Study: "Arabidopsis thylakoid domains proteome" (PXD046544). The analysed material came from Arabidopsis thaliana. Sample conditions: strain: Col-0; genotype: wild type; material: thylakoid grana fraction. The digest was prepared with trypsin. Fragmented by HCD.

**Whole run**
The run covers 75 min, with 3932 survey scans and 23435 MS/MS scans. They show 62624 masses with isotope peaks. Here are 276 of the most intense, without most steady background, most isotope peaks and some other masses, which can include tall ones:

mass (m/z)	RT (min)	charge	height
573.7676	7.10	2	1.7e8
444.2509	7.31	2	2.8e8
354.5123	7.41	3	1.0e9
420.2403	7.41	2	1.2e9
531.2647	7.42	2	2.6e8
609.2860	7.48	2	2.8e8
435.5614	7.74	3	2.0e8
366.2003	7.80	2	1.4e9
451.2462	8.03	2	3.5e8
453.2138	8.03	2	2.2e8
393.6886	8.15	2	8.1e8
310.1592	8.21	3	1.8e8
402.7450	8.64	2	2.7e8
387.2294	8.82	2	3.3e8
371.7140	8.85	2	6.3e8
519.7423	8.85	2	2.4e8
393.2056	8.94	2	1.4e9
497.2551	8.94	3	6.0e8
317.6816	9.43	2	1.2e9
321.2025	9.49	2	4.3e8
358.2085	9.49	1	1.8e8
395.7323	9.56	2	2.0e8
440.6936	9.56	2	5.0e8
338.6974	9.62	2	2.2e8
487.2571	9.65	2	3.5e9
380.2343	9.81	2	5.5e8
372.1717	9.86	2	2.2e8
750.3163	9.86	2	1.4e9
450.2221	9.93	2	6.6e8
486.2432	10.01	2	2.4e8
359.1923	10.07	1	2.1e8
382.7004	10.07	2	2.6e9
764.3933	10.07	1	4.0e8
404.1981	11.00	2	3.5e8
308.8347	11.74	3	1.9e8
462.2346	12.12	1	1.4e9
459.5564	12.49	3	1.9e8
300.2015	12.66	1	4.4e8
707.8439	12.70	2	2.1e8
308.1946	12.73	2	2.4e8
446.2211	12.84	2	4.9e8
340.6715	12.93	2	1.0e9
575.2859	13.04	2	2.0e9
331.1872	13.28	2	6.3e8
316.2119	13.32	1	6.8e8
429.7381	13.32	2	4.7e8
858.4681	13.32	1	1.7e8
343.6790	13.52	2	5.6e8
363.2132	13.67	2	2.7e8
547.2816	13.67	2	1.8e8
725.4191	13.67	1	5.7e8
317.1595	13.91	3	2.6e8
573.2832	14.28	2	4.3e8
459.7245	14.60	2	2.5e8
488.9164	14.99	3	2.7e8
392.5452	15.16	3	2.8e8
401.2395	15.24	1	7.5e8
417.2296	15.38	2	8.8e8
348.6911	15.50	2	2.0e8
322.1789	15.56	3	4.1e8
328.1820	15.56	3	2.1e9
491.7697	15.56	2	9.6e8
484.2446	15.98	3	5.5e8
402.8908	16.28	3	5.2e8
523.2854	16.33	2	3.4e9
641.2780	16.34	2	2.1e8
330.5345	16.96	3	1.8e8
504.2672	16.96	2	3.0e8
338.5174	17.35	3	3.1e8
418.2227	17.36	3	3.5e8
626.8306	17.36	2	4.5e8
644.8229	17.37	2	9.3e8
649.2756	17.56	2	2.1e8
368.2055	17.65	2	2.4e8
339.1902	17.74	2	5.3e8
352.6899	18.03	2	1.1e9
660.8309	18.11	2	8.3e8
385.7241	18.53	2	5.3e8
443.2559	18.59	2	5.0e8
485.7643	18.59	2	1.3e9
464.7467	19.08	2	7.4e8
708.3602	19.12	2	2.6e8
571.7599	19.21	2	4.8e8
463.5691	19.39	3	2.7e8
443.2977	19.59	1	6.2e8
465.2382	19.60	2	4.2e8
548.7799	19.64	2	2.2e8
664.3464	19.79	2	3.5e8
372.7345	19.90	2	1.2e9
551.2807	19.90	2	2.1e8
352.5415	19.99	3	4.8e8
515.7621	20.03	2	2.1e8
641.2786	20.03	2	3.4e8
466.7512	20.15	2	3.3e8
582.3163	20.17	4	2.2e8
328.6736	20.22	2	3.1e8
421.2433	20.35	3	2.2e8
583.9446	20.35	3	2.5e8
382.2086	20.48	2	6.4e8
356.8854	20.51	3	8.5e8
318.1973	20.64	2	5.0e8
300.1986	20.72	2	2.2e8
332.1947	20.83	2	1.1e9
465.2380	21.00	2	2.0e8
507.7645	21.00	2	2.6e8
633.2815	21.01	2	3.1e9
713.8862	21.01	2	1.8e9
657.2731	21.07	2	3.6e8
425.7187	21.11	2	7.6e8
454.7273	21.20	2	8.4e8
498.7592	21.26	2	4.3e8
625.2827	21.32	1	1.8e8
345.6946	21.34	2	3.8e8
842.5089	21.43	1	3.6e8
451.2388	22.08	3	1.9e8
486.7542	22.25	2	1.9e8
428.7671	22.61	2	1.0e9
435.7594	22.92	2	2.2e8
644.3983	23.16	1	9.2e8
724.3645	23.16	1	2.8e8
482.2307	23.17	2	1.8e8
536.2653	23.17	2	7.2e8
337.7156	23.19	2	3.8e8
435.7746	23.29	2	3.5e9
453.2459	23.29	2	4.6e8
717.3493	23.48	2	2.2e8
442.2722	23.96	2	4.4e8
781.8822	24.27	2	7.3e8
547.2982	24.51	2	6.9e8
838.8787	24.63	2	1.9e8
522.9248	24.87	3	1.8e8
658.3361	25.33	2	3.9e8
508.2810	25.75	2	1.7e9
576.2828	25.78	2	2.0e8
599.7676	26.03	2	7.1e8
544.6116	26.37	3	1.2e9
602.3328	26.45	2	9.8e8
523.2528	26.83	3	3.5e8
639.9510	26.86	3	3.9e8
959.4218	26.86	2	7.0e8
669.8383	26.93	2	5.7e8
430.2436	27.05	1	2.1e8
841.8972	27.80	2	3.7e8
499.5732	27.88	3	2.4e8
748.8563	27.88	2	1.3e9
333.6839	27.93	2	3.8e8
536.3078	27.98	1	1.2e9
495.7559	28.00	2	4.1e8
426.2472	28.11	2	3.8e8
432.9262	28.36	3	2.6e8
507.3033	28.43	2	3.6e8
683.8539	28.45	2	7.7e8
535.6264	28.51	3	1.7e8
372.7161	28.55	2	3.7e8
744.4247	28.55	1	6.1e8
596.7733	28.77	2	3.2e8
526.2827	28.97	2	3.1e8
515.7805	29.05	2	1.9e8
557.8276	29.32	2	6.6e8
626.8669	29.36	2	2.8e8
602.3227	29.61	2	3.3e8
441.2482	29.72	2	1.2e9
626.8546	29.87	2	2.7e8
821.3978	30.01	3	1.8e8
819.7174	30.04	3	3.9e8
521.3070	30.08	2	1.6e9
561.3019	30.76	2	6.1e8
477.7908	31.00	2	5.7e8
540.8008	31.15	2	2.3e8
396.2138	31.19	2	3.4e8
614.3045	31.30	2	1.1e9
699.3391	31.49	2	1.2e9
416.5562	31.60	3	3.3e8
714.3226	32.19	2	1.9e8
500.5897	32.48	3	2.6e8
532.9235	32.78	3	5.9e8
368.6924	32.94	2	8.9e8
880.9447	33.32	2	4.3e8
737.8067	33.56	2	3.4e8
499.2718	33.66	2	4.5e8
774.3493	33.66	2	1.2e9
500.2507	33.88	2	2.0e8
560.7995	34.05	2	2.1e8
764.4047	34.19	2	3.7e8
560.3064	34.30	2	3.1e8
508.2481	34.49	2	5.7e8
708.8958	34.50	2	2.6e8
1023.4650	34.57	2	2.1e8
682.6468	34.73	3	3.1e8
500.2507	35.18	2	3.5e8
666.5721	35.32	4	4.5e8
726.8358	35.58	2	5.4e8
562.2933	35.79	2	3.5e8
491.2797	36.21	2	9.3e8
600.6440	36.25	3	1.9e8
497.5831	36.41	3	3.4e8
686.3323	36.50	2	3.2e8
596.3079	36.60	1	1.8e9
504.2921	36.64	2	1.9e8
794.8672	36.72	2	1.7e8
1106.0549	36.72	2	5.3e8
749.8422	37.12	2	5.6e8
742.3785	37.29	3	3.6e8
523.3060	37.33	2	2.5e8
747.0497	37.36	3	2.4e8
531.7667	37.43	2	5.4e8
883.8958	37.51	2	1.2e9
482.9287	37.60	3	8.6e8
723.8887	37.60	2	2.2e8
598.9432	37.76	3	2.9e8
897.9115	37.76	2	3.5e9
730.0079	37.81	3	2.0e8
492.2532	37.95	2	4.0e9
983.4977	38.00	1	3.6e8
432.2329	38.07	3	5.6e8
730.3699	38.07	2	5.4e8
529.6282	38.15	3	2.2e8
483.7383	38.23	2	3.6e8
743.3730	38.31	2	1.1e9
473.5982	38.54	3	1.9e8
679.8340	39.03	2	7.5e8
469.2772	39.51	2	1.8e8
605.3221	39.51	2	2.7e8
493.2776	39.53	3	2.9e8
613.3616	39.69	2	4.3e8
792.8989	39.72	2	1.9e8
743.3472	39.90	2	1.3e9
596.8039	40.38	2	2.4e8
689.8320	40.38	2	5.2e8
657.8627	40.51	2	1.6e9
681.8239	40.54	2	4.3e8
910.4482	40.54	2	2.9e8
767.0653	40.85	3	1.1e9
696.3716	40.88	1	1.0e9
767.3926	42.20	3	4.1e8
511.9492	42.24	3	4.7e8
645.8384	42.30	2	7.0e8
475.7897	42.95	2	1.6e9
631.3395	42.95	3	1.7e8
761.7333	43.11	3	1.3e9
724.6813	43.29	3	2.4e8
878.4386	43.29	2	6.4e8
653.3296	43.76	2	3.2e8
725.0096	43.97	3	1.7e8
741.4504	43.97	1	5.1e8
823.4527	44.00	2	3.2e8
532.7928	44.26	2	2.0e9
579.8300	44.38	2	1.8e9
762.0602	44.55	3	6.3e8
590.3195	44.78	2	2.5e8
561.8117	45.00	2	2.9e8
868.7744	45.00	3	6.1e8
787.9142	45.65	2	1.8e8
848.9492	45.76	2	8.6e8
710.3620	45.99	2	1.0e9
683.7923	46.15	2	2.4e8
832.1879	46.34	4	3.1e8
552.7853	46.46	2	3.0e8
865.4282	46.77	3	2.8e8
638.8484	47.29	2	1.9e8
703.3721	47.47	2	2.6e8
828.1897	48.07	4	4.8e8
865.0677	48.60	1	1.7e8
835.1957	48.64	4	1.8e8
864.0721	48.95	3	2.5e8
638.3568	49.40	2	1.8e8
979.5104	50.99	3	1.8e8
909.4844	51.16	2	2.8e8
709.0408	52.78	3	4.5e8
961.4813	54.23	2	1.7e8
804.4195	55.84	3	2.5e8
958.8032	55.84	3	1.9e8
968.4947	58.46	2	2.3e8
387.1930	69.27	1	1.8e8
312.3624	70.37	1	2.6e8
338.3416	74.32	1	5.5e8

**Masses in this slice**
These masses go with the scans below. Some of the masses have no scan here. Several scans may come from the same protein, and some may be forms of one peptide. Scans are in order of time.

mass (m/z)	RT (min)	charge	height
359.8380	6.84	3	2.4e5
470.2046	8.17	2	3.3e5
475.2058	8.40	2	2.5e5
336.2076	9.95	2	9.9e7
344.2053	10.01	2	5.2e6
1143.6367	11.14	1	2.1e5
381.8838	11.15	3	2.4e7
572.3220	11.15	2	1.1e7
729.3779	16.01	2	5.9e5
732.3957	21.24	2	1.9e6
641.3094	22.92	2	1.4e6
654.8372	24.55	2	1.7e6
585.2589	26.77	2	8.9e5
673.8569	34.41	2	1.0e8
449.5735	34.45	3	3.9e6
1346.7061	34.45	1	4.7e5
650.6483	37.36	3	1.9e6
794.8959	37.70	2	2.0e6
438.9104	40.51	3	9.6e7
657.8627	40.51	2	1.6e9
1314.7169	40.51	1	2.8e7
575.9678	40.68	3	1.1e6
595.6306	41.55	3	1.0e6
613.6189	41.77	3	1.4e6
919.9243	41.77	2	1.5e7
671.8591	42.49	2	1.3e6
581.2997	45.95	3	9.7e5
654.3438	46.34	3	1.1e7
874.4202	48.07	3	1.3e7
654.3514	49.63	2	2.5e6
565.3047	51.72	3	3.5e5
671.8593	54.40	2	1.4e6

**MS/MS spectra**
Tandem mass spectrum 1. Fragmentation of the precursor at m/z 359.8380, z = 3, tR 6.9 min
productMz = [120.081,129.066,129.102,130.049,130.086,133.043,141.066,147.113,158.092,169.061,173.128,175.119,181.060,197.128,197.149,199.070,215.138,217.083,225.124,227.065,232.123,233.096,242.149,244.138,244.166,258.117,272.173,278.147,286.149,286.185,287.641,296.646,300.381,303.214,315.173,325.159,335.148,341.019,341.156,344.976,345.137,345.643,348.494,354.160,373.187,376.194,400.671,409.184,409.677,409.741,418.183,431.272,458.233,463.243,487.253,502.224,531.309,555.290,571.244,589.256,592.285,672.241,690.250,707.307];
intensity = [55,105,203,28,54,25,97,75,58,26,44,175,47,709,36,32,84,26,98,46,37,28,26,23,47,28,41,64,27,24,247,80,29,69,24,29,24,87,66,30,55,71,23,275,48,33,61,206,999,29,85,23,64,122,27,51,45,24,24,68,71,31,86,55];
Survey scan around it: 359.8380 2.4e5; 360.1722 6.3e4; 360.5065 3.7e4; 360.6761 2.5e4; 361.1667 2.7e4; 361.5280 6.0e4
Fragment annotation: y1 (147.113), y2 (303.214), y3 (463.243), y3 2+ (232.123), y4 (592.285), y4 2+ (296.646), y5 (707.307), y5 2+ (354.160), y6 2+ (418.183), y1-H2O (129.102), y1-NH3 (130.086), y2-NH3 (286.185), y4-H2O 2+ (287.641), y5-NH3 2+ (345.643), y6-H2O 2+ (409.184), y6-NH3 2+ (409.677), b2-H2O (225.124), a2 (215.138), LQ internal (242.149), C(cam) immonium (133.043)
Candidate: ELQDEC[Carbamidomethyl]RK
P(correct): 99%
Source protein: Protein PLASTID TRANSCRIPTIONALLY ACTIVE 14 (PTAC14, Q84JF5)

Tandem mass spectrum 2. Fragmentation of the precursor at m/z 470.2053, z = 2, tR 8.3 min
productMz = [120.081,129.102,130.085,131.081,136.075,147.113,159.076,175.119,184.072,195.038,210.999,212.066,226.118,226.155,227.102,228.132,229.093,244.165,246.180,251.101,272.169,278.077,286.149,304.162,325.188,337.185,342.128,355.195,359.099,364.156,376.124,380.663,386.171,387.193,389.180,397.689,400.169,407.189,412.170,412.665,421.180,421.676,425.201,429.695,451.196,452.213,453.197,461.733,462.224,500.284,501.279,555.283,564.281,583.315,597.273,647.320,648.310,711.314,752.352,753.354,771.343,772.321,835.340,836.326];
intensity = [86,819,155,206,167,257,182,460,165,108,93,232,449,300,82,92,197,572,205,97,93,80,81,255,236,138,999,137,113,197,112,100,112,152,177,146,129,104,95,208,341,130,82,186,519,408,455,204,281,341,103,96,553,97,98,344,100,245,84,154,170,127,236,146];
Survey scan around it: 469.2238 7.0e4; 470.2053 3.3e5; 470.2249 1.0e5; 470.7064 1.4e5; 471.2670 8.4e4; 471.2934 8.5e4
Fragment annotation: y1 (175.119), y2 (304.162), y3 (451.196), y4 (564.281), y5 (711.314), b2 (229.093), b3 (376.124), y2-H2O (286.149), y4-CH4SO (500.284), y5-CH4SO (647.320), b2-NH3 (212.066), b3-NH3 (359.099)
Candidate: NNM[Oxidation]LM[Oxidation]ER
P(correct): 99%
Source protein: Protein PLASTID TRANSCRIPTIONALLY ACTIVE 14 (PTAC14, Q84JF5)

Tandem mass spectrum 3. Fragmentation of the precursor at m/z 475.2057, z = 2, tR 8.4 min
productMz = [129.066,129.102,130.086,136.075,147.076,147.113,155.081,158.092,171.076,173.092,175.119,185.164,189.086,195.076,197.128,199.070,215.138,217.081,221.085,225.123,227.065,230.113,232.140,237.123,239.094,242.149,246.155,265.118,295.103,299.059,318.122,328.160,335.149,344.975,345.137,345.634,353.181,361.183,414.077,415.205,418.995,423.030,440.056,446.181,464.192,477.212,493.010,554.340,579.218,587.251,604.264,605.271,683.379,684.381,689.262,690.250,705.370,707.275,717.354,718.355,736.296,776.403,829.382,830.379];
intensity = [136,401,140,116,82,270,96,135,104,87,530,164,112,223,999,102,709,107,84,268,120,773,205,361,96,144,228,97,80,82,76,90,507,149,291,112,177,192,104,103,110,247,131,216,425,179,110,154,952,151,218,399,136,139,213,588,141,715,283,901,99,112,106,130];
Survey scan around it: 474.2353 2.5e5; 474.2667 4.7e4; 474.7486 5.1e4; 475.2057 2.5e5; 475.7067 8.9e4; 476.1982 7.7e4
Relative to scan 1, the neutral mass is about 128.10 Da lighter. Shifted by that mass: scan 1's y2 to 175.119 (y1 here), y3 to 335.149 (y2 here), y4 to 464.192 (y3 here), y5 to 579.218 (y4 here).
Fragment annotation: y1 (175.119), y2 (335.149), y3 (464.192), y4 (579.218), y5 (707.275), y1-NH3 (158.092), y2-NH3 (318.122), y3-H2O (446.181), y5-H2O (689.262), y5-NH3 (690.250), y5-H2O 2+ (345.137), b2-H2O (225.123), b3-H2O (353.181), a2 (215.138)
Candidate: ELQDEC[Carbamidomethyl]R
P(correct): 99%
Source protein: Protein PLASTID TRANSCRIPTIONALLY ACTIVE 14 (PTAC14, Q84JF5)

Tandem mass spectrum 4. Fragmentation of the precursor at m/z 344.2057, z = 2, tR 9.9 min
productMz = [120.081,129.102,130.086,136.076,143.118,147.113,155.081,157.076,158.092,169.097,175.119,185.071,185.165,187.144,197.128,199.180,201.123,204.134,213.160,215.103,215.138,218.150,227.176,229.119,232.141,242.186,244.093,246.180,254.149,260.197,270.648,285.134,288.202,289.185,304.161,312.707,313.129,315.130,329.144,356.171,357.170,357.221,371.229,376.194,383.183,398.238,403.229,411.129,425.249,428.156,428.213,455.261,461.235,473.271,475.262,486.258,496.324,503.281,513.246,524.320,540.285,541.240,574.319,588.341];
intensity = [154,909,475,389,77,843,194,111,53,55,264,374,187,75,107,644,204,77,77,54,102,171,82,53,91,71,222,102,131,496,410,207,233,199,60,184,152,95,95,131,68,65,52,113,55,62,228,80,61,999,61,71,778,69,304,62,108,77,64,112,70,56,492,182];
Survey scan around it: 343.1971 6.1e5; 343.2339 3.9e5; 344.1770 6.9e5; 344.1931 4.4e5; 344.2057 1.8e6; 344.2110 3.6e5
Fragment annotation: y1 (147.113), y2 (204.134), y5 (473.271), y6 (574.319), b2 (215.138), y1-H2O (129.102), y1-NH3 (130.086), y4-H2O (398.238), b2-H2O (197.128), b3-H2O (254.149), a2 (187.144)
Candidate: ITGP[Oxidation]VGK
P(correct): 30%
Other candidates: LTGP[Oxidation]VGK, probability 30%
Source protein: Ferredoxin--NADP reductase, leaf isozyme 1, chloroplastic (LFNR1, Q9FKW6) (or a close relative), if the peptide is right

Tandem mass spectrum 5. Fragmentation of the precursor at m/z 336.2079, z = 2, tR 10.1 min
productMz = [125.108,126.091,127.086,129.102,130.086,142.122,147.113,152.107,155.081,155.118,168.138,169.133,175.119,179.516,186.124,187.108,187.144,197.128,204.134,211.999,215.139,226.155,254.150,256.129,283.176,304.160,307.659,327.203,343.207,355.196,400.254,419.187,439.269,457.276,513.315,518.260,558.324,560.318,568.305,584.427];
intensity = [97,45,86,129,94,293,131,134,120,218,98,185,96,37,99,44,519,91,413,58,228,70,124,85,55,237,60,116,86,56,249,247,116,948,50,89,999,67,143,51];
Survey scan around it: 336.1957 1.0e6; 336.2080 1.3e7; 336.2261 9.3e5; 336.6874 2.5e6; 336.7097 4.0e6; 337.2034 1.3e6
Fragment annotation: y1 (147.113), y2 (204.134), y4 (400.254), y5 (457.276), y6 (558.324), b2 (215.139), y1-H2O (129.102), y1-NH3 (130.086), y2-H2O (186.124), y2-NH3 (187.108), b2-H2O (197.128), b3-H2O (254.150), a2 (187.144), p-H2O 2+ (327.203), GP-CO internal (127.086), GP internal (155.081), TGP internal (256.129), TGPV internal (355.196)
Candidate: ITGPVGK
P(correct): 50%
Other candidates: LTGPVGK, probability 50%
Source protein: Ferredoxin--NADP reductase, leaf isozyme 1, chloroplastic (LFNR1, Q9FKW6) (or a close relative)

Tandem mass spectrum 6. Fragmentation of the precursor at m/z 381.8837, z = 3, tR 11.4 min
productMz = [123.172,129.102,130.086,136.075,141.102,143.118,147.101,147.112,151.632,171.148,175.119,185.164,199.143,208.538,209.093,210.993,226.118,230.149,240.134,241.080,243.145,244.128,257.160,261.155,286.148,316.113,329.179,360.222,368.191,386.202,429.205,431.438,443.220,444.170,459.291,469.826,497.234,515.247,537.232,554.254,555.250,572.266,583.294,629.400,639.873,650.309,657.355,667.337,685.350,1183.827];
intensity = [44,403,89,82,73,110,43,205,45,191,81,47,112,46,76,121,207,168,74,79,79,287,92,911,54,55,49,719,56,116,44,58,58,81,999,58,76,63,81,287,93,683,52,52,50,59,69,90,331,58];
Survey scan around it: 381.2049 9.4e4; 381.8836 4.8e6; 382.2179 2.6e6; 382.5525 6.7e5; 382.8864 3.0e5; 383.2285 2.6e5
Fragment annotation: y1 (147.112), y2 (261.155), y3 (360.222), y4 (459.291), y4 2+ (230.149), y6 (629.400), b2 (257.160), b3 (386.202), b4 (515.247), b5 (572.266), b6 (685.350), y1-H2O (129.102), y1-NH3 (130.086), y2-H2O (243.145), y2-NH3 (244.128), b2-NH3 (240.134), b3-H2O (368.191), b4-H2O (497.234), b5-H2O (554.254), b6-H2O (667.337), a6 (657.355), VV-CO internal (171.148), VV internal (199.143), EEG internal (316.113), QEEG internal (444.170)
Candidate: KQEEGIVVNK
P(correct): 99%
Source protein: Ferredoxin--NADP reductase, leaf isozyme 1, chloroplastic (LFNR1, Q9FKW6)

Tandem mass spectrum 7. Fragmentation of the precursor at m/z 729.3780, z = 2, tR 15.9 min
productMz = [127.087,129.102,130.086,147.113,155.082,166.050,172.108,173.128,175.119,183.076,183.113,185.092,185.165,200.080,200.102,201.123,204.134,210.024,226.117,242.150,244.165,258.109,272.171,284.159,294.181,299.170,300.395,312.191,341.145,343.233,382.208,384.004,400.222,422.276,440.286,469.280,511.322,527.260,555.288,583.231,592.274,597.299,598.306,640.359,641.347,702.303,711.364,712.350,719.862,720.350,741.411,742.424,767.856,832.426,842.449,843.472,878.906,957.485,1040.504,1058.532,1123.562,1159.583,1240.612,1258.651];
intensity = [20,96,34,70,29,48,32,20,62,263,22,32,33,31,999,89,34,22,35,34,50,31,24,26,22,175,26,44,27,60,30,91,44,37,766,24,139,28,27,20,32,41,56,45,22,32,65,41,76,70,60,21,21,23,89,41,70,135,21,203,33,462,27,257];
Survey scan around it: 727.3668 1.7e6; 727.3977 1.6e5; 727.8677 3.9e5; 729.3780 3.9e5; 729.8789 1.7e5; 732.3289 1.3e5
Fragment annotation: y1 (147.113), y3 (343.233), y4 (440.286), y5 (511.322), y6 (640.359), y7 (741.411), y9 (957.485), y10 (1058.532), y11 (1159.583), y12 (1258.651), b2 (200.102), b3 (299.170), b4 (400.222), y1-H2O (129.102), y1-NH3 (130.086), y4-H2O (422.276), b2-NH3 (183.076), b4-H2O (382.208), a2 (172.108), VT-CO internal (173.128), VT-H2O internal (183.113), VT internal (201.123), PPV internal (294.181)
Candidate: AQVTTDTTEAPPVK
P(correct): 99%
Source protein: Ferredoxin--NADP reductase, leaf isozyme 1, chloroplastic (LFNR1, Q9FKW6)

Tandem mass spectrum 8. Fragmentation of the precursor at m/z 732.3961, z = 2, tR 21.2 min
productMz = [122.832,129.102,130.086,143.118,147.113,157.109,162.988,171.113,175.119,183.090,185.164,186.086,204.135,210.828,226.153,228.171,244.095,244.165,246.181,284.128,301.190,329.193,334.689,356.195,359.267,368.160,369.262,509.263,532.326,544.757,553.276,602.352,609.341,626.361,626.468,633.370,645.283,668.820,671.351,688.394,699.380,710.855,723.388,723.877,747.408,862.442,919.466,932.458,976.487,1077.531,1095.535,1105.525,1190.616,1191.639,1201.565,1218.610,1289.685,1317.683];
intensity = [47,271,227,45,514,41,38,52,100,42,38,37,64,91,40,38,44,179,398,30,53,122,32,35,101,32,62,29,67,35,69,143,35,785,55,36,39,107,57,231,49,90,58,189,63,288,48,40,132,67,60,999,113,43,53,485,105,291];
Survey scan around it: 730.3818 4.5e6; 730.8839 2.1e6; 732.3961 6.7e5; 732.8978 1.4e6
Fragment annotation: y1 (147.113), y2 (246.181), y3 (359.267), y6 (602.352), y9 (932.458), y10 (1095.535), b3 (369.262), b4 (532.326), b5 (633.370), b6 (747.408), b7 (862.442), b8 (919.466), b9 (976.487), b10 (1105.525), b10 2+ (553.276), b11 (1218.610), b12 (1317.683), y1-H2O (129.102), y1-NH3 (130.086), y2-H2O (228.171), y10-H2O (1077.531), y12-H2O (1289.685), b10-NH3 2+ (544.757), a11 (1190.616), p-H2O 2+ (723.388), p-NH3 2+ (723.877), GGE internal (244.095)
Candidate: RLVYTNDGGEIVK
P(correct): 99%
Source protein: Ferredoxin--NADP reductase, leaf isozyme 1, chloroplastic (LFNR1, Q9FKW6)

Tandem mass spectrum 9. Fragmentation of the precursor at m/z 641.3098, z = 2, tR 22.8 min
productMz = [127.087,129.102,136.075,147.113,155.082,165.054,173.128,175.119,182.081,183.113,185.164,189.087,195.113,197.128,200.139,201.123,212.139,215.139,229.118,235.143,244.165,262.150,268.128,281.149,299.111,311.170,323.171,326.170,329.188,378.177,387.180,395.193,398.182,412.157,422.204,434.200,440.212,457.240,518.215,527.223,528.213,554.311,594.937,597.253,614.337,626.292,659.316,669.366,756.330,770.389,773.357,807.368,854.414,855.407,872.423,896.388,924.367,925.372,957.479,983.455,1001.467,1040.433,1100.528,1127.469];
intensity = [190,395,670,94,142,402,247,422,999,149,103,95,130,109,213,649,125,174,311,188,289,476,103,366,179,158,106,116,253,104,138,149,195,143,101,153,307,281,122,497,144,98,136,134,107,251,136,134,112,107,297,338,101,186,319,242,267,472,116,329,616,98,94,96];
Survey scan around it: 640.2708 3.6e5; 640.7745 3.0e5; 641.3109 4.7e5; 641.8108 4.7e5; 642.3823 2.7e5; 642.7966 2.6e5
Fragment annotation: y1 (182.081), y2 (281.149), b2 (200.139), b4 (457.240), b5 (659.316), b6 (773.357), b6 2+ (387.180), b7 (872.423), b8 (1001.467), b9 (1100.528), y6-H2O (807.368), b2-NH3 (183.113), b3-H2O (311.170), b4-NH3 (440.212), b6-NH3 (756.330), b6-H2O 2+ (378.177), b7-H2O (854.414), b8-H2O (983.455), VE-CO internal (201.123), VE internal (229.118), Y immonium (136.075)
Candidate: KAEQW[Oxidation]NVEVY
P(correct): 90%
Source protein: Ferredoxin--NADP reductase, leaf isozyme 2, chloroplastic (LFNR2, Q8W493)

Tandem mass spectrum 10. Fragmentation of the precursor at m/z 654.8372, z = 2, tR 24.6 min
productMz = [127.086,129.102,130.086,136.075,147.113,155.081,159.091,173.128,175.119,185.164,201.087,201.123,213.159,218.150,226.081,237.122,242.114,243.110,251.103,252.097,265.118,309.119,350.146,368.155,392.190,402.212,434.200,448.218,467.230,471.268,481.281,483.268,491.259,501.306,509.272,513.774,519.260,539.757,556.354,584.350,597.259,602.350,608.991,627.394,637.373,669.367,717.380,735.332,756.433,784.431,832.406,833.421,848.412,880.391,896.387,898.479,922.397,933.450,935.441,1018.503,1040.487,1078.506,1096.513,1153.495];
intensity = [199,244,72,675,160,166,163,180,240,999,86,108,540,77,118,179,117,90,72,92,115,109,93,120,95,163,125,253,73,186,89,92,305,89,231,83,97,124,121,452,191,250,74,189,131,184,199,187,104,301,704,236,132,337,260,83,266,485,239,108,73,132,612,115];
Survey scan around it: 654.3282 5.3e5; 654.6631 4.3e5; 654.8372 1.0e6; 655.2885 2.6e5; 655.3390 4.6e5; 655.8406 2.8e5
Fragment annotation: y1 (147.113), y6 (602.350), y7 (717.380), y8 (832.406), y9 (933.450), y9 2+ (467.230), y10 (1096.513), b2 (213.159), y1-H2O (129.102), y1-NH3 (130.086), y10-H2O (1078.506), y10-H2O 2+ (539.757), a2 (185.164), YT-CO internal (237.122), YT internal (265.118), Y immonium (136.075)
Candidate: LVYTN[Deamidated]DGGEIVK
P(correct): 99%
Source protein: Ferredoxin--NADP reductase, leaf isozyme 1, chloroplastic (LFNR1, Q9FKW6)

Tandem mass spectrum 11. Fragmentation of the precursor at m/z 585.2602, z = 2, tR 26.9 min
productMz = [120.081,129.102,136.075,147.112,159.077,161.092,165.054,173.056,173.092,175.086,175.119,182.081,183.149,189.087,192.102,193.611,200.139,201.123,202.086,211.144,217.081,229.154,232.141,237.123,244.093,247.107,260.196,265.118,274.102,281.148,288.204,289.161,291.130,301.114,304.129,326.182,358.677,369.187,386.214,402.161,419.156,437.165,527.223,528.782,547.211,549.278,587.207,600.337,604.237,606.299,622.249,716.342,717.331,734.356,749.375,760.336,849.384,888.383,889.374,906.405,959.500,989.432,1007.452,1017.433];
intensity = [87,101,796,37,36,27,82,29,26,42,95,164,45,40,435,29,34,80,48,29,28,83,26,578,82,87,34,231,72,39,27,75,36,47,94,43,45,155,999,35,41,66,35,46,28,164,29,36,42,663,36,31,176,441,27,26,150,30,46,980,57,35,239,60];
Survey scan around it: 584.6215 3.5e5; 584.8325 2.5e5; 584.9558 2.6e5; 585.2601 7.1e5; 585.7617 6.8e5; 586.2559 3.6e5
Fragment annotation: y1 (182.081), y2 (281.148), b2 (217.081), b4 (547.211), b7 (889.374), a2 (189.087), Y immonium (136.075)
Candidate: SEQW[Oxidation]NVEVY
P(correct): 40%
Source protein: Ferredoxin--NADP reductase, leaf isozyme 1, chloroplastic (LFNR1, Q9FKW6), if the peptide is right

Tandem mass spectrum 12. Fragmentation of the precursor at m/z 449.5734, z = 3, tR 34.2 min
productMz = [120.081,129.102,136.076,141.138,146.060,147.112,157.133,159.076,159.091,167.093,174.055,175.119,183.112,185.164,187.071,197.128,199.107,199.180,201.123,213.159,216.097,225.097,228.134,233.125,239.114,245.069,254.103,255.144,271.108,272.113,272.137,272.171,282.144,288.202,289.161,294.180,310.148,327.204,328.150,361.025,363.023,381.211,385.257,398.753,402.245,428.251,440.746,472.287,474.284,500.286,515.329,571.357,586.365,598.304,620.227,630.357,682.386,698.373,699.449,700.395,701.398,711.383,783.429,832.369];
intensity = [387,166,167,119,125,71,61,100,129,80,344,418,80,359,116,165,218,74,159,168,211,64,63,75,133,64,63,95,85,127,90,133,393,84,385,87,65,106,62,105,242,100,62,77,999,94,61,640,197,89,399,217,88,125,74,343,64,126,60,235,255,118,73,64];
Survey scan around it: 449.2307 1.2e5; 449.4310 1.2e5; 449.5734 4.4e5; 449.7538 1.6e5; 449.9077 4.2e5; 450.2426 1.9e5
Fragment annotation: y1 (175.119), y2 (289.161), y3 (402.245), y4 (515.329), y5 (630.357), y6 (701.398), b2 (213.159), b3 (327.204), b4 (428.251), y2-NH3 (272.137), a2 (185.164), W immonium (159.091)
Candidate: VINTW[Dioxidation]ADIINR
P(correct): 90%
Source protein: Photosystem II protein D1 (psbA, P83755)

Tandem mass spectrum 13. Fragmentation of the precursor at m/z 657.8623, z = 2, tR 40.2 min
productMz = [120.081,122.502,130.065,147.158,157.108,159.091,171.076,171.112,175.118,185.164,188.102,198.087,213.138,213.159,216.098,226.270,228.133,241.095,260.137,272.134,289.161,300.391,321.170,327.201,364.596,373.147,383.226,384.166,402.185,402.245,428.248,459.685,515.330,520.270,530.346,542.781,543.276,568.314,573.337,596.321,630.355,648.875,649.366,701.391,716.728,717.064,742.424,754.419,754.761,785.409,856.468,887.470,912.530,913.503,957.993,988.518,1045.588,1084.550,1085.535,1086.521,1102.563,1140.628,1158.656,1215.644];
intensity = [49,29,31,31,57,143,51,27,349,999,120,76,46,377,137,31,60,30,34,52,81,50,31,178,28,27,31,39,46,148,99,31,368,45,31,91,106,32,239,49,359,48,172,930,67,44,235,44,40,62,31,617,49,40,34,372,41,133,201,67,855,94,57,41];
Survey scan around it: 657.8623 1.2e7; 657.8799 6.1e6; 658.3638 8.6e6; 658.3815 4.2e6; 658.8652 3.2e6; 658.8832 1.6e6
Against scan 12, this peptide measures about 31.99 Da lighter. The peaks in common include scan 12's b3, b4, y1, y2, y3, y4, y5 and y6.
Fragment annotation: y1 (175.118), y2 (289.161), y3 (402.245), y4 (515.330), y5 (630.355), y6 (701.391), y7 (887.470), y8 (988.518), y9 (1102.563), y10 (1215.644), b2 (213.159), b3 (327.201), b4 (428.248), y1-H2O (157.108), y2-NH3 (272.134), y9-H2O (1084.550), y9-NH3 (1085.535), y9-H2O 2+ (542.781), y9-NH3 2+ (543.276), b5-H2O (596.321), a2 (185.164), NT-CO internal (188.102), NT-H2O internal (198.087), NT internal (216.098), IN internal (228.133), WAD internal (373.147), W immonium (159.091)
Candidate: VINTWADIINR
P(correct): 99%
Source protein: Photosystem II protein D1 (psbA, P83755)
Another precursor seems to contribute: RIFLPDGLLDR [z=2] - b4 (530.346), y5 (573.337), b6 (742.424), y7 (785.409), b8 (912.530), y10 (1158.656)

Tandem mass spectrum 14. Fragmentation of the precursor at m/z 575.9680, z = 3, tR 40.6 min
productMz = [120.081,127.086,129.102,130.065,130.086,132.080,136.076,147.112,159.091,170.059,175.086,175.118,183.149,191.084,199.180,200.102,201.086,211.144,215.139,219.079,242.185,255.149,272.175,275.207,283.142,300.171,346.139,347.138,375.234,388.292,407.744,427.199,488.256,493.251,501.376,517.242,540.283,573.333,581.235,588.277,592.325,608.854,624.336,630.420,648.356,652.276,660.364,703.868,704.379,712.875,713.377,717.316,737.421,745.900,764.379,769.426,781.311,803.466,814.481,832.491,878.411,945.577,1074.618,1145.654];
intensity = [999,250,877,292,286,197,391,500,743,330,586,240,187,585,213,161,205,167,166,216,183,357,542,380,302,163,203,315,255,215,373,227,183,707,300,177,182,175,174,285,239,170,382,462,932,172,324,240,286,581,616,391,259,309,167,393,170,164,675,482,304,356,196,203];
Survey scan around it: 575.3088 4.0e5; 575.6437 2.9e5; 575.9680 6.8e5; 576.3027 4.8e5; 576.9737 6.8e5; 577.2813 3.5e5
Fragment annotation: y1 (147.112), y2 (275.207), y3 (388.292), y4 (501.376), y5 (630.420), y6 (832.491), y7 (945.577), y8 (1074.618), y9 (1145.654), y9 2+ (573.333), y10 2+ (608.854), b2 (219.079), b3 (347.138), b5 (581.235), b6 (652.276), b7 (781.311), y1-H2O (129.102), y1-NH3 (130.086), y6-H2O (814.481), y6-H2O 2+ (407.744), y12-NH3 2+ (745.900), b3-CH4SO (283.142), b5-CH4SO (517.242), b6-CH4SO (588.277), b7-CH4SO (717.316), a2 (191.084), Y immonium (136.076), W immonium (159.091)
Candidate: M[Oxidation]AQYAAELW[Oxidation]ELLKK
P(correct): 90%
Source protein: Ferredoxin--NADP reductase, leaf isozyme 2, chloroplastic (LFNR2, Q8W493)

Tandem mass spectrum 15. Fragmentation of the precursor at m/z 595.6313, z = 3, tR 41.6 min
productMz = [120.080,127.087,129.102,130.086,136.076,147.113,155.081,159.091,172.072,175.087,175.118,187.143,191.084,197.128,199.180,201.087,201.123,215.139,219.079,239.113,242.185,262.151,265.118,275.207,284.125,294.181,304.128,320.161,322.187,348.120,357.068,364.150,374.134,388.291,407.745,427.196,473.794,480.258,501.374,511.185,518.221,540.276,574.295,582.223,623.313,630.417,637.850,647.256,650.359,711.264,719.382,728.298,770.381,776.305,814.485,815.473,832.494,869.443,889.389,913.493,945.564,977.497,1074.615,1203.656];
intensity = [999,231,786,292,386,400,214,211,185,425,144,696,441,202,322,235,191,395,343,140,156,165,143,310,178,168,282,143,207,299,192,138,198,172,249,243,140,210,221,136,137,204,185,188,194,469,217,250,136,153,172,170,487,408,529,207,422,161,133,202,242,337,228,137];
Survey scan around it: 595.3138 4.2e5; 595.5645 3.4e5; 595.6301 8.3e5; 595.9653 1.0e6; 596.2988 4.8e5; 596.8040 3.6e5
Fragment annotation: y1 (147.113), y2 (275.207), y3 (388.291), y4 (501.374), y5 (630.417), y6 (832.494), y8 (1074.615), y9 (1203.656), y10 2+ (637.850), y11 2+ (719.382), b2 (219.079), b3 (348.120), b4 (511.185), b5 (582.223), b6 (711.264), y1-H2O (129.102), y1-NH3 (130.086), y6-H2O (814.485), y6-H2O 2+ (407.745), b2-CH4SO (155.081), b3-CH4SO (284.125), b5-CH4SO (518.221), b7-CH4SO (776.305), b8-CH4SO (889.389), a2 (191.084), p-CH4SO 3+ (574.295), AEY internal (364.150), Y immonium (136.076), W immonium (159.091)
Candidate: M[Oxidation]AEYAEELW[Oxidation]ELLKK
P(correct): 90%
Source protein: Ferredoxin--NADP reductase, leaf isozyme 1, chloroplastic (LFNR1, Q9FKW6)

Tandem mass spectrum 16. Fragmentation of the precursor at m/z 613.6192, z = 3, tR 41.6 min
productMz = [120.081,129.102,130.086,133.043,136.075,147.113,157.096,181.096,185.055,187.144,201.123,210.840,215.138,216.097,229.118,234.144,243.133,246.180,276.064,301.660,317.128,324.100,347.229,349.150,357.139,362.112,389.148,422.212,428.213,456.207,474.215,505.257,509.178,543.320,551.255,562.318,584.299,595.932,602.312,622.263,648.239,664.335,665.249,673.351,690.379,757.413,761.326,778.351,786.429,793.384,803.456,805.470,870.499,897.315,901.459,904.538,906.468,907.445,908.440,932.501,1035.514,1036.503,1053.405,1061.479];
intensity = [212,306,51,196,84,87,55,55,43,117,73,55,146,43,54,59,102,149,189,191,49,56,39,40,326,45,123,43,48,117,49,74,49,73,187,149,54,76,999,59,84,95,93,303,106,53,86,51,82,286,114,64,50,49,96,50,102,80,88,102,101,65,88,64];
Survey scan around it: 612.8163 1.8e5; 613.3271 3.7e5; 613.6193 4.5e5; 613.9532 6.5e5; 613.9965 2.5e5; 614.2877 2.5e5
Fragment annotation: y1 (147.113), y2 (246.180), y5 (505.257), y6 (602.312), y6 2+ (301.660), y7 (673.351), y8 (786.429), y9 (901.459), y10 (1061.479), b2 (157.096), b3 (317.128), b7 (778.351), b9 (1053.405), y1-NH3 (130.086), y6-H2O (584.299), b6-NH3 (648.239), b7-NH3 (761.326), a2 (129.102), DL-CO internal (201.123), DL internal (229.118), C[Carbamidomethyl]D internal (276.064), SNF internal (349.150), PGSD internal (357.139), C[Carbamidomethyl]SN internal (362.112), LC[Carbamidomethyl]D internal (389.148), PGSDV internal (456.207), C[Carbamidomethyl]SNF internal (509.178), F immonium (120.081), C(cam) immonium (133.043)
Candidate: GVC[Carbamidomethyl]SNFLC[Carbamidomethyl]DLAPGSDVK
P(correct): 99%
Source protein: Ferredoxin--NADP reductase, leaf isozyme 2, chloroplastic (LFNR2, Q8W493)

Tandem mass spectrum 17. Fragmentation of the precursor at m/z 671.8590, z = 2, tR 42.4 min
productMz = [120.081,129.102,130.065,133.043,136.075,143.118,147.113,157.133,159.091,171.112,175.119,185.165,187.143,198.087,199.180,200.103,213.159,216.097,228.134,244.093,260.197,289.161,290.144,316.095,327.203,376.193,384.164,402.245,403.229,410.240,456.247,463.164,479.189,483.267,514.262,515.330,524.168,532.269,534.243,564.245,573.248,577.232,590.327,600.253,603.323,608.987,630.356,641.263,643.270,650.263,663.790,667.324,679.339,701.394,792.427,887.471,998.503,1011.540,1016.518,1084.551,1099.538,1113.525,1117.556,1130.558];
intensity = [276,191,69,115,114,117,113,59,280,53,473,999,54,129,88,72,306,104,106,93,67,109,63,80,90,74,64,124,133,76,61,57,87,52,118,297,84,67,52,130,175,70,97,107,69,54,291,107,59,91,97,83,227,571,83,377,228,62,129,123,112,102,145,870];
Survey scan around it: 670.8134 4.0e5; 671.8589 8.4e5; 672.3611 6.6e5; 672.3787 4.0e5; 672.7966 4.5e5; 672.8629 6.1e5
Relative to scan 13, this peptide measures about 27.99 Da heavier. The peaks in common include that scan's b3, y1, y2, y3, y4, y5, y6 and y7. Moved by the same mass: that scan's b4 to 456.247, y8 to 1016.518, y9 to 1130.558.
Fragment annotation: y1 (175.119), y2 (289.161), y3 (402.245), y4 (515.330), y5 (630.356), y6 (701.394), y7 (887.471), y8 (1016.518), y9 (1130.558), b2 (213.159), b3 (327.203), b4 (456.247), y8-H2O (998.503), y9-NH3 (1113.525), a2 (185.165), NT[Formyl]-CO internal (216.097), IN internal (228.134), NT[Formyl] internal (244.093), W immonium (159.091)
Candidate: VINT[Formyl]WADIINR
P(correct): 90%
Source protein: Photosystem II protein D1 (psbA, P83755)

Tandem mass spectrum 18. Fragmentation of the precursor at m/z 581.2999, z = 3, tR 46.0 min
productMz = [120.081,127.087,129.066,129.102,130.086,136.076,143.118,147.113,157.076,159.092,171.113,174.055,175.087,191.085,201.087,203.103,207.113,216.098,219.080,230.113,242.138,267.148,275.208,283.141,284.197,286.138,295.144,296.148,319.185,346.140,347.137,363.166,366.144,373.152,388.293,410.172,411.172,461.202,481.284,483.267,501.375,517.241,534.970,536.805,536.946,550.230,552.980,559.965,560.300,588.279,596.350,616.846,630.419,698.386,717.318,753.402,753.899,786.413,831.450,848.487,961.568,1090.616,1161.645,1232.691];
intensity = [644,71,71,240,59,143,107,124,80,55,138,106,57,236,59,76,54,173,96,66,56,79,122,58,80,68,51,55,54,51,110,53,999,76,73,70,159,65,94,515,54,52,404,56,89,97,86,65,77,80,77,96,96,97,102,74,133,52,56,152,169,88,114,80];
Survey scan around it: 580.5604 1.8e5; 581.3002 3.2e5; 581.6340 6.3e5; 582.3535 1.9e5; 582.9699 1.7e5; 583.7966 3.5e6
Relative to scan 14, the neutral mass is about 16.00 Da heavier. The peaks in common include scan 14's b2, b3, y1, y2, y3, y4 and y5. Moved by the same mass, divided by the ion's charge: scan 14's y6 to 848.487, y7 to 961.568, y8 to 1090.616, y9 to 1161.645, y10 2+ to 616.846.
Fragment annotation: y1 (147.113), y2 (275.208), y3 (388.293), y4 (501.375), y5 (630.419), y6 (848.487), y7 (961.568), y7 2+ (481.284), y8 (1090.616), y9 (1161.645), y10 (1232.691), y10 2+ (616.846), y11 2+ (698.386), b2 (219.080), b3 (347.137), y1-H2O (129.102), y1-NH3 (130.086), y6-NH3 (831.450), y8-H2O 2+ (536.805), y12-H2O 2+ (753.402), y12-NH3 2+ (753.899), b3-CH4SO (283.141), b5-CH4SO (517.241), b6-CH4SO (588.279), b7-CH4SO (717.318), a2 (191.085), p-CH4SO 3+ (559.965), AQY internal (363.166), ELW[Dioxidation] internal (461.202), Y immonium (136.076), W immonium (159.092), p-CH4SO 3+ isotope (560.300)
Candidate: M[Oxidation]AQYAAELW[Dioxidation]ELLKK
P(correct): 90%
Source protein: Ferredoxin--NADP reductase, leaf isozyme 2, chloroplastic (LFNR2, Q8W493)

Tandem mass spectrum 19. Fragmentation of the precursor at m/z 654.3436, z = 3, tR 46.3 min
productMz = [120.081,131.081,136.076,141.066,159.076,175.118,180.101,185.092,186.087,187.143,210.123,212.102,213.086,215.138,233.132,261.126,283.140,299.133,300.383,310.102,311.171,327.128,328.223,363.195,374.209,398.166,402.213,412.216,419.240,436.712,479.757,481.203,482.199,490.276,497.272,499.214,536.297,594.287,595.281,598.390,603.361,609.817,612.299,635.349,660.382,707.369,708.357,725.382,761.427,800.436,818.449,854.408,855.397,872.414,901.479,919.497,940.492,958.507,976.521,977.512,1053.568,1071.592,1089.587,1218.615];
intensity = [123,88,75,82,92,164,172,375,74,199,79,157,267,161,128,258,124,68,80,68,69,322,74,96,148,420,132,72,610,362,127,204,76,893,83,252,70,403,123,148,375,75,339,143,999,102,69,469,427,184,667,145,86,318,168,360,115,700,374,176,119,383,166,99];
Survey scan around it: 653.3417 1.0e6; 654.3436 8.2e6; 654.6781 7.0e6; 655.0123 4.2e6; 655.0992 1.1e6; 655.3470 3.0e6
Fragment annotation: y1 (175.118), y3 (419.240), y3 2+ (210.123), y4 (490.276), y5 (603.361), y6 (660.382), y7 (761.427), y8 (818.449), y9 (919.497), y10 (976.521), b2 (213.086), b3 (327.128), b4 (398.166), b5 (499.214), b6 (612.299), b7 (725.382), b8 (872.414), y3-NH3 (402.213), y8-H2O (800.436), y9-H2O (901.479), y10-H2O (958.507), y10-H2O 2+ (479.757), y11-H2O (1071.592), y11-H2O 2+ (536.297), y12-H2O (1218.615), y12-H2O 2+ (609.817), b3-NH3 (310.102), b5-H2O (481.203), b6-H2O (594.287), b7-H2O (707.369), b7-NH3 (708.357), b8-H2O (854.408), b8-NH3 (855.397), a2 (185.092), a3 (299.133), GT-CO internal (131.081), GT-H2O internal (141.066), GT internal (159.076), NA internal (186.087), TI-CO internal (187.143), PN internal (212.102), TI internal (215.138), IM[Oxidation]-CO internal (233.132), IM[Oxidation] internal (261.126), PNA internal (283.140), TII internal (328.223), IIM[Oxidation] internal (374.209), PNATI internal (497.272), F immonium (120.081)
Candidate: DPNATIIM[Oxidation]LGTGTGIAPFR
P(correct): 99%
Source protein: Ferredoxin--NADP reductase, leaf isozyme 1, chloroplastic (LFNR1, Q9FKW6)

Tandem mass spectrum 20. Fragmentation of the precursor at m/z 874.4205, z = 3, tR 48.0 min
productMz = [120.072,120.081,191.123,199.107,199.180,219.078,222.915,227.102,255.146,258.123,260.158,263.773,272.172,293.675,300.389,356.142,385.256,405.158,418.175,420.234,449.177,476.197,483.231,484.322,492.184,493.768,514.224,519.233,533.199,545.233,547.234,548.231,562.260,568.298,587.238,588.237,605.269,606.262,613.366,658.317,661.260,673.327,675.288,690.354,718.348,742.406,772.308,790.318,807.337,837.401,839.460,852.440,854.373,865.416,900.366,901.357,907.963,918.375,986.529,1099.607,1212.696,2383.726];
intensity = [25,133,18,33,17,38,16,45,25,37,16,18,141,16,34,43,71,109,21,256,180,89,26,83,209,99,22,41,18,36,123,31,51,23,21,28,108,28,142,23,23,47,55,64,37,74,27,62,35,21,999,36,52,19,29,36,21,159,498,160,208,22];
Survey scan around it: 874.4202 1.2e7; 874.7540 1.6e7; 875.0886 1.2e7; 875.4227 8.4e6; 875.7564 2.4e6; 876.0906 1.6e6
Fragment annotation: nothing assigned
Candidate: no confident match

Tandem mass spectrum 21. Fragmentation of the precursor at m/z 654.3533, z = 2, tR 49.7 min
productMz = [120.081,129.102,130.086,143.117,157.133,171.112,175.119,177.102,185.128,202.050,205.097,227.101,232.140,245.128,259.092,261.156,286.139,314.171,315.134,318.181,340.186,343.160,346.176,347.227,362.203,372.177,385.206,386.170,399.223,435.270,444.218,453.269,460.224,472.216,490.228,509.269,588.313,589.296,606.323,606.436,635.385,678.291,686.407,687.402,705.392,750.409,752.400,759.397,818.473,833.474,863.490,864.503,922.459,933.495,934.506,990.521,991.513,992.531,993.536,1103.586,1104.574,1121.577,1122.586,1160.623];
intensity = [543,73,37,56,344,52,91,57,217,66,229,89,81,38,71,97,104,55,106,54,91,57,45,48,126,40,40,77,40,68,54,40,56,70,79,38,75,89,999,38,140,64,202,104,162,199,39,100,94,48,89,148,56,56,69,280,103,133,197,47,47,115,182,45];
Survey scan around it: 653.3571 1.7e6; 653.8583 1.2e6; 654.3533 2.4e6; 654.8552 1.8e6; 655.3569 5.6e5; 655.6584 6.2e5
Fragment annotation: y2 (261.156), y3 (362.203), y4 (509.269), y5 (606.323), y6 (705.392), y7 (818.473), y8 (933.495), y9 (990.521), y11 (1160.623), b2 (205.097), b3 (318.181), b5 (490.228), y1-H2O (129.102), y1-NH3 (130.086), y5-H2O (588.313), y5-NH3 (589.296), b5-H2O (472.216), a2 (177.102), GL-CO internal (143.117), GL internal (171.112), PF internal (245.128), LGD internal (286.139), GLGD internal (343.160), PFT internal (346.176), GDLV internal (385.206), LGDL internal (399.223), F immonium (120.081)
Candidate: FGLGDLVPFTNK
P(correct): 99%
Source protein: Allene oxide cyclase 2, chloroplastic (AOC2, Q9LS02) (or a close relative)

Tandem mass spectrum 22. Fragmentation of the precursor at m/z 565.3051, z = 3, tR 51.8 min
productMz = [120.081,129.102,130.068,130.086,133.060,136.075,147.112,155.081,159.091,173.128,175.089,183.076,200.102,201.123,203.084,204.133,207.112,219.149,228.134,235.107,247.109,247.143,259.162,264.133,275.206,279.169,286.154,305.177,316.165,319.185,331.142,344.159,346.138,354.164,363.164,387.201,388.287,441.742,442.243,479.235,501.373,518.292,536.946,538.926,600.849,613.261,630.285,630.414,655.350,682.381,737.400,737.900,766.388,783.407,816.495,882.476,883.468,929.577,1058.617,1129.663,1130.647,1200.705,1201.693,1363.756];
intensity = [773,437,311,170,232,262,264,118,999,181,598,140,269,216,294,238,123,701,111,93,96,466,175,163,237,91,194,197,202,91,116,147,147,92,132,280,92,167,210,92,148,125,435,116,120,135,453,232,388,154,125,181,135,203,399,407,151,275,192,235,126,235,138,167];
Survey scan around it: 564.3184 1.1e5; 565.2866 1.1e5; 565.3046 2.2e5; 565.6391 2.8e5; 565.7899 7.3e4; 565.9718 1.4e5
Compared with scan 14, the neutral mass is about 31.99 Da lighter. Shared peaks include scan 14's y1, y2, y3, y4 and y5.
Fragment annotation: y1 (147.112), y2 (275.206), y3 (388.287), y4 (501.373), y5 (630.414), y6 (816.495), y7 (929.577), y8 (1058.617), y9 (1129.663), y10 (1200.705), y10 2+ (600.849), y11 (1363.756), y11 2+ (682.381), b2 (203.084), b3 (331.142), y1-H2O (129.102), y1-NH3 (130.086), y12-H2O 2+ (737.400), y12-NH3 2+ (737.900), a2 (175.089), AQY internal (363.164), Y immonium (136.075), W immonium (159.091)
Candidate: MAQYAAELWELLKK
P(correct): 99%
Source protein: Ferredoxin--NADP reductase, leaf isozyme 2, chloroplastic (LFNR2, Q8W493)

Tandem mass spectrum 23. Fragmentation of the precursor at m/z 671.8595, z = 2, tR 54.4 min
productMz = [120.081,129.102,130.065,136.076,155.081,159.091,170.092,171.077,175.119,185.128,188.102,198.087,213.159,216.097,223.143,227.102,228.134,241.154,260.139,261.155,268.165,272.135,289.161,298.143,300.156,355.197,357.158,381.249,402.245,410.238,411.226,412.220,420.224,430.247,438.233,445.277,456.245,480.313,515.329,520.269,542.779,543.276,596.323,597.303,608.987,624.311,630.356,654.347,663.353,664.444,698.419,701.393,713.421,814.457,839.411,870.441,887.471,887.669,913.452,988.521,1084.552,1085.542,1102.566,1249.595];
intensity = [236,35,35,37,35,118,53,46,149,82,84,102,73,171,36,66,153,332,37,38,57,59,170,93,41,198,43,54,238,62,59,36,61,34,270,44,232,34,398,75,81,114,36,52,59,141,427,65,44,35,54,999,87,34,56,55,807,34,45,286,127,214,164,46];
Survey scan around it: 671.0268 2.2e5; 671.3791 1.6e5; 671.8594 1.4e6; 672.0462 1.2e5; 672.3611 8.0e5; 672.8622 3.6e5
The same precursor as scan 17, but 12 min later. A modification may sit on another residue here, which would move the fragments between the two sites. The peaks in common include that scan's b4, y1, y2, y3, y4, y5, y6 and y7.
Fragment annotation: y1 (175.119), y2 (289.161), y3 (402.245), y4 (515.329), y5 (630.356), y6 (701.393), y7 (887.471), y8 (988.521), y9 (1102.566), b2 (241.154), b3 (355.197), b4 (456.245), y2-NH3 (272.135), y7-NH3 (870.441), y9-H2O (1084.552), y9-NH3 (1085.542), y9-H2O 2+ (542.779), y9-NH3 2+ (543.276), b2-H2O (223.143), b4-H2O (438.233), b5-H2O (624.311), a2 (213.159), NT-CO internal (188.102), NT-H2O internal (198.087), NT internal (216.097), IN internal (228.134), ADI internal (300.156), W immonium (159.091)
Candidate: [Formyl]-VINTWADIINR
P(correct): 90%
Source protein: Photosystem II protein D1 (psbA, P83755)

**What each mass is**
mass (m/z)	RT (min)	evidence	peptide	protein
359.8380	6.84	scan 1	ELQDEC[Carbamidomethyl]RK	PTAC14
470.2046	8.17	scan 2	NNM[Oxidation]LM[Oxidation]ER	PTAC14
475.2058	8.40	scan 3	ELQDEC[Carbamidomethyl]R	PTAC14
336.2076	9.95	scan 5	ITGPVGK (I or L uncertain)	LFNR1 (or a close relative)
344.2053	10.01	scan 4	ITGP[Oxidation]VGK (only a guess)	LFNR1 (or a close relative), if the peptide is right
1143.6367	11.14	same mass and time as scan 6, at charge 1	KQEEGIVVNK	LFNR1
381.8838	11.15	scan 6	KQEEGIVVNK	LFNR1
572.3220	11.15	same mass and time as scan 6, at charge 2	KQEEGIVVNK	LFNR1
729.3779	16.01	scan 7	AQVTTDTTEAPPVK	LFNR1
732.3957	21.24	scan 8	RLVYTNDGGEIVK	LFNR1
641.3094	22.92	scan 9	KAEQW[Oxidation]NVEVY	LFNR2
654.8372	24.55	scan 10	LVYTN[Deamidated]DGGEIVK	LFNR1
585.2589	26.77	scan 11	SEQW[Oxidation]NVEVY (only a guess)	LFNR1, if the peptide is right
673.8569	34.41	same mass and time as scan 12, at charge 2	VINTW[Dioxidation]ADIINR	psbA
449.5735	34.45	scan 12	VINTW[Dioxidation]ADIINR	psbA
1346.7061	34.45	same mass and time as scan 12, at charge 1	VINTW[Dioxidation]ADIINR	psbA
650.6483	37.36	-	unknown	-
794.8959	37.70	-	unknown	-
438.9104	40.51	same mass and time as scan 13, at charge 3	VINTWADIINR	psbA
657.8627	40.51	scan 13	VINTWADIINR	psbA
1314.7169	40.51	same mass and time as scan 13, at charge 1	VINTWADIINR	psbA
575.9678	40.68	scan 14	M[Oxidation]AQYAAELW[Oxidation]ELLKK	LFNR2
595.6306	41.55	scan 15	M[Oxidation]AEYAEELW[Oxidation]ELLKK	LFNR1
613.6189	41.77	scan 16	GVC[Carbamidomethyl]SNFLC[Carbamidomethyl]DLAPGSDVK	LFNR2
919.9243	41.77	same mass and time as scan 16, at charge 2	GVC[Carbamidomethyl]SNFLC[Carbamidomethyl]DLAPGSDVK	LFNR2
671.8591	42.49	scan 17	VINT[Formyl]WADIINR	psbA
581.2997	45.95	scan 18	M[Oxidation]AQYAAELW[Dioxidation]ELLKK	LFNR2
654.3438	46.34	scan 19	DPNATIIM[Oxidation]LGTGTGIAPFR	LFNR1
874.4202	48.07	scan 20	unknown	-
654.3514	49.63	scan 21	FGLGDLVPFTNK	AOC2 (or a close relative)
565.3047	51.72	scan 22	MAQYAAELWELLKK	LFNR2
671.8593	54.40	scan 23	[Formyl]-VINTWADIINR	psbA

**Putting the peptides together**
- Scans 1, 2 and 3: 3 peptides of Protein PLASTID TRANSCRIPTIONALLY ACTIVE 14 (PTAC14, Q84JF5). These scans cover residues 330-336 and 420-427 of its 483 residues.
- Scans 5, 6, 7, 8, 10, 15 and 19: 7 peptides of Ferredoxin--NADP reductase, leaf isozyme 1, chloroplastic (LFNR1, Q9FKW6). These scans cover residues 48-61, 68-77, 163-175, 193-199, 206-224 and 297-310 of its 360 residues. 1 of the peptides could also come from a close relative. Scans 4 and 11 may belong here too.
- Scans 9, 14, 16, 18 and 22: 3 peptides of Ferredoxin--NADP reductase, leaf isozyme 2, chloroplastic (LFNR2, Q8W493). These scans cover residues 185-201, 306-319 and 360-369 of its 369 residues.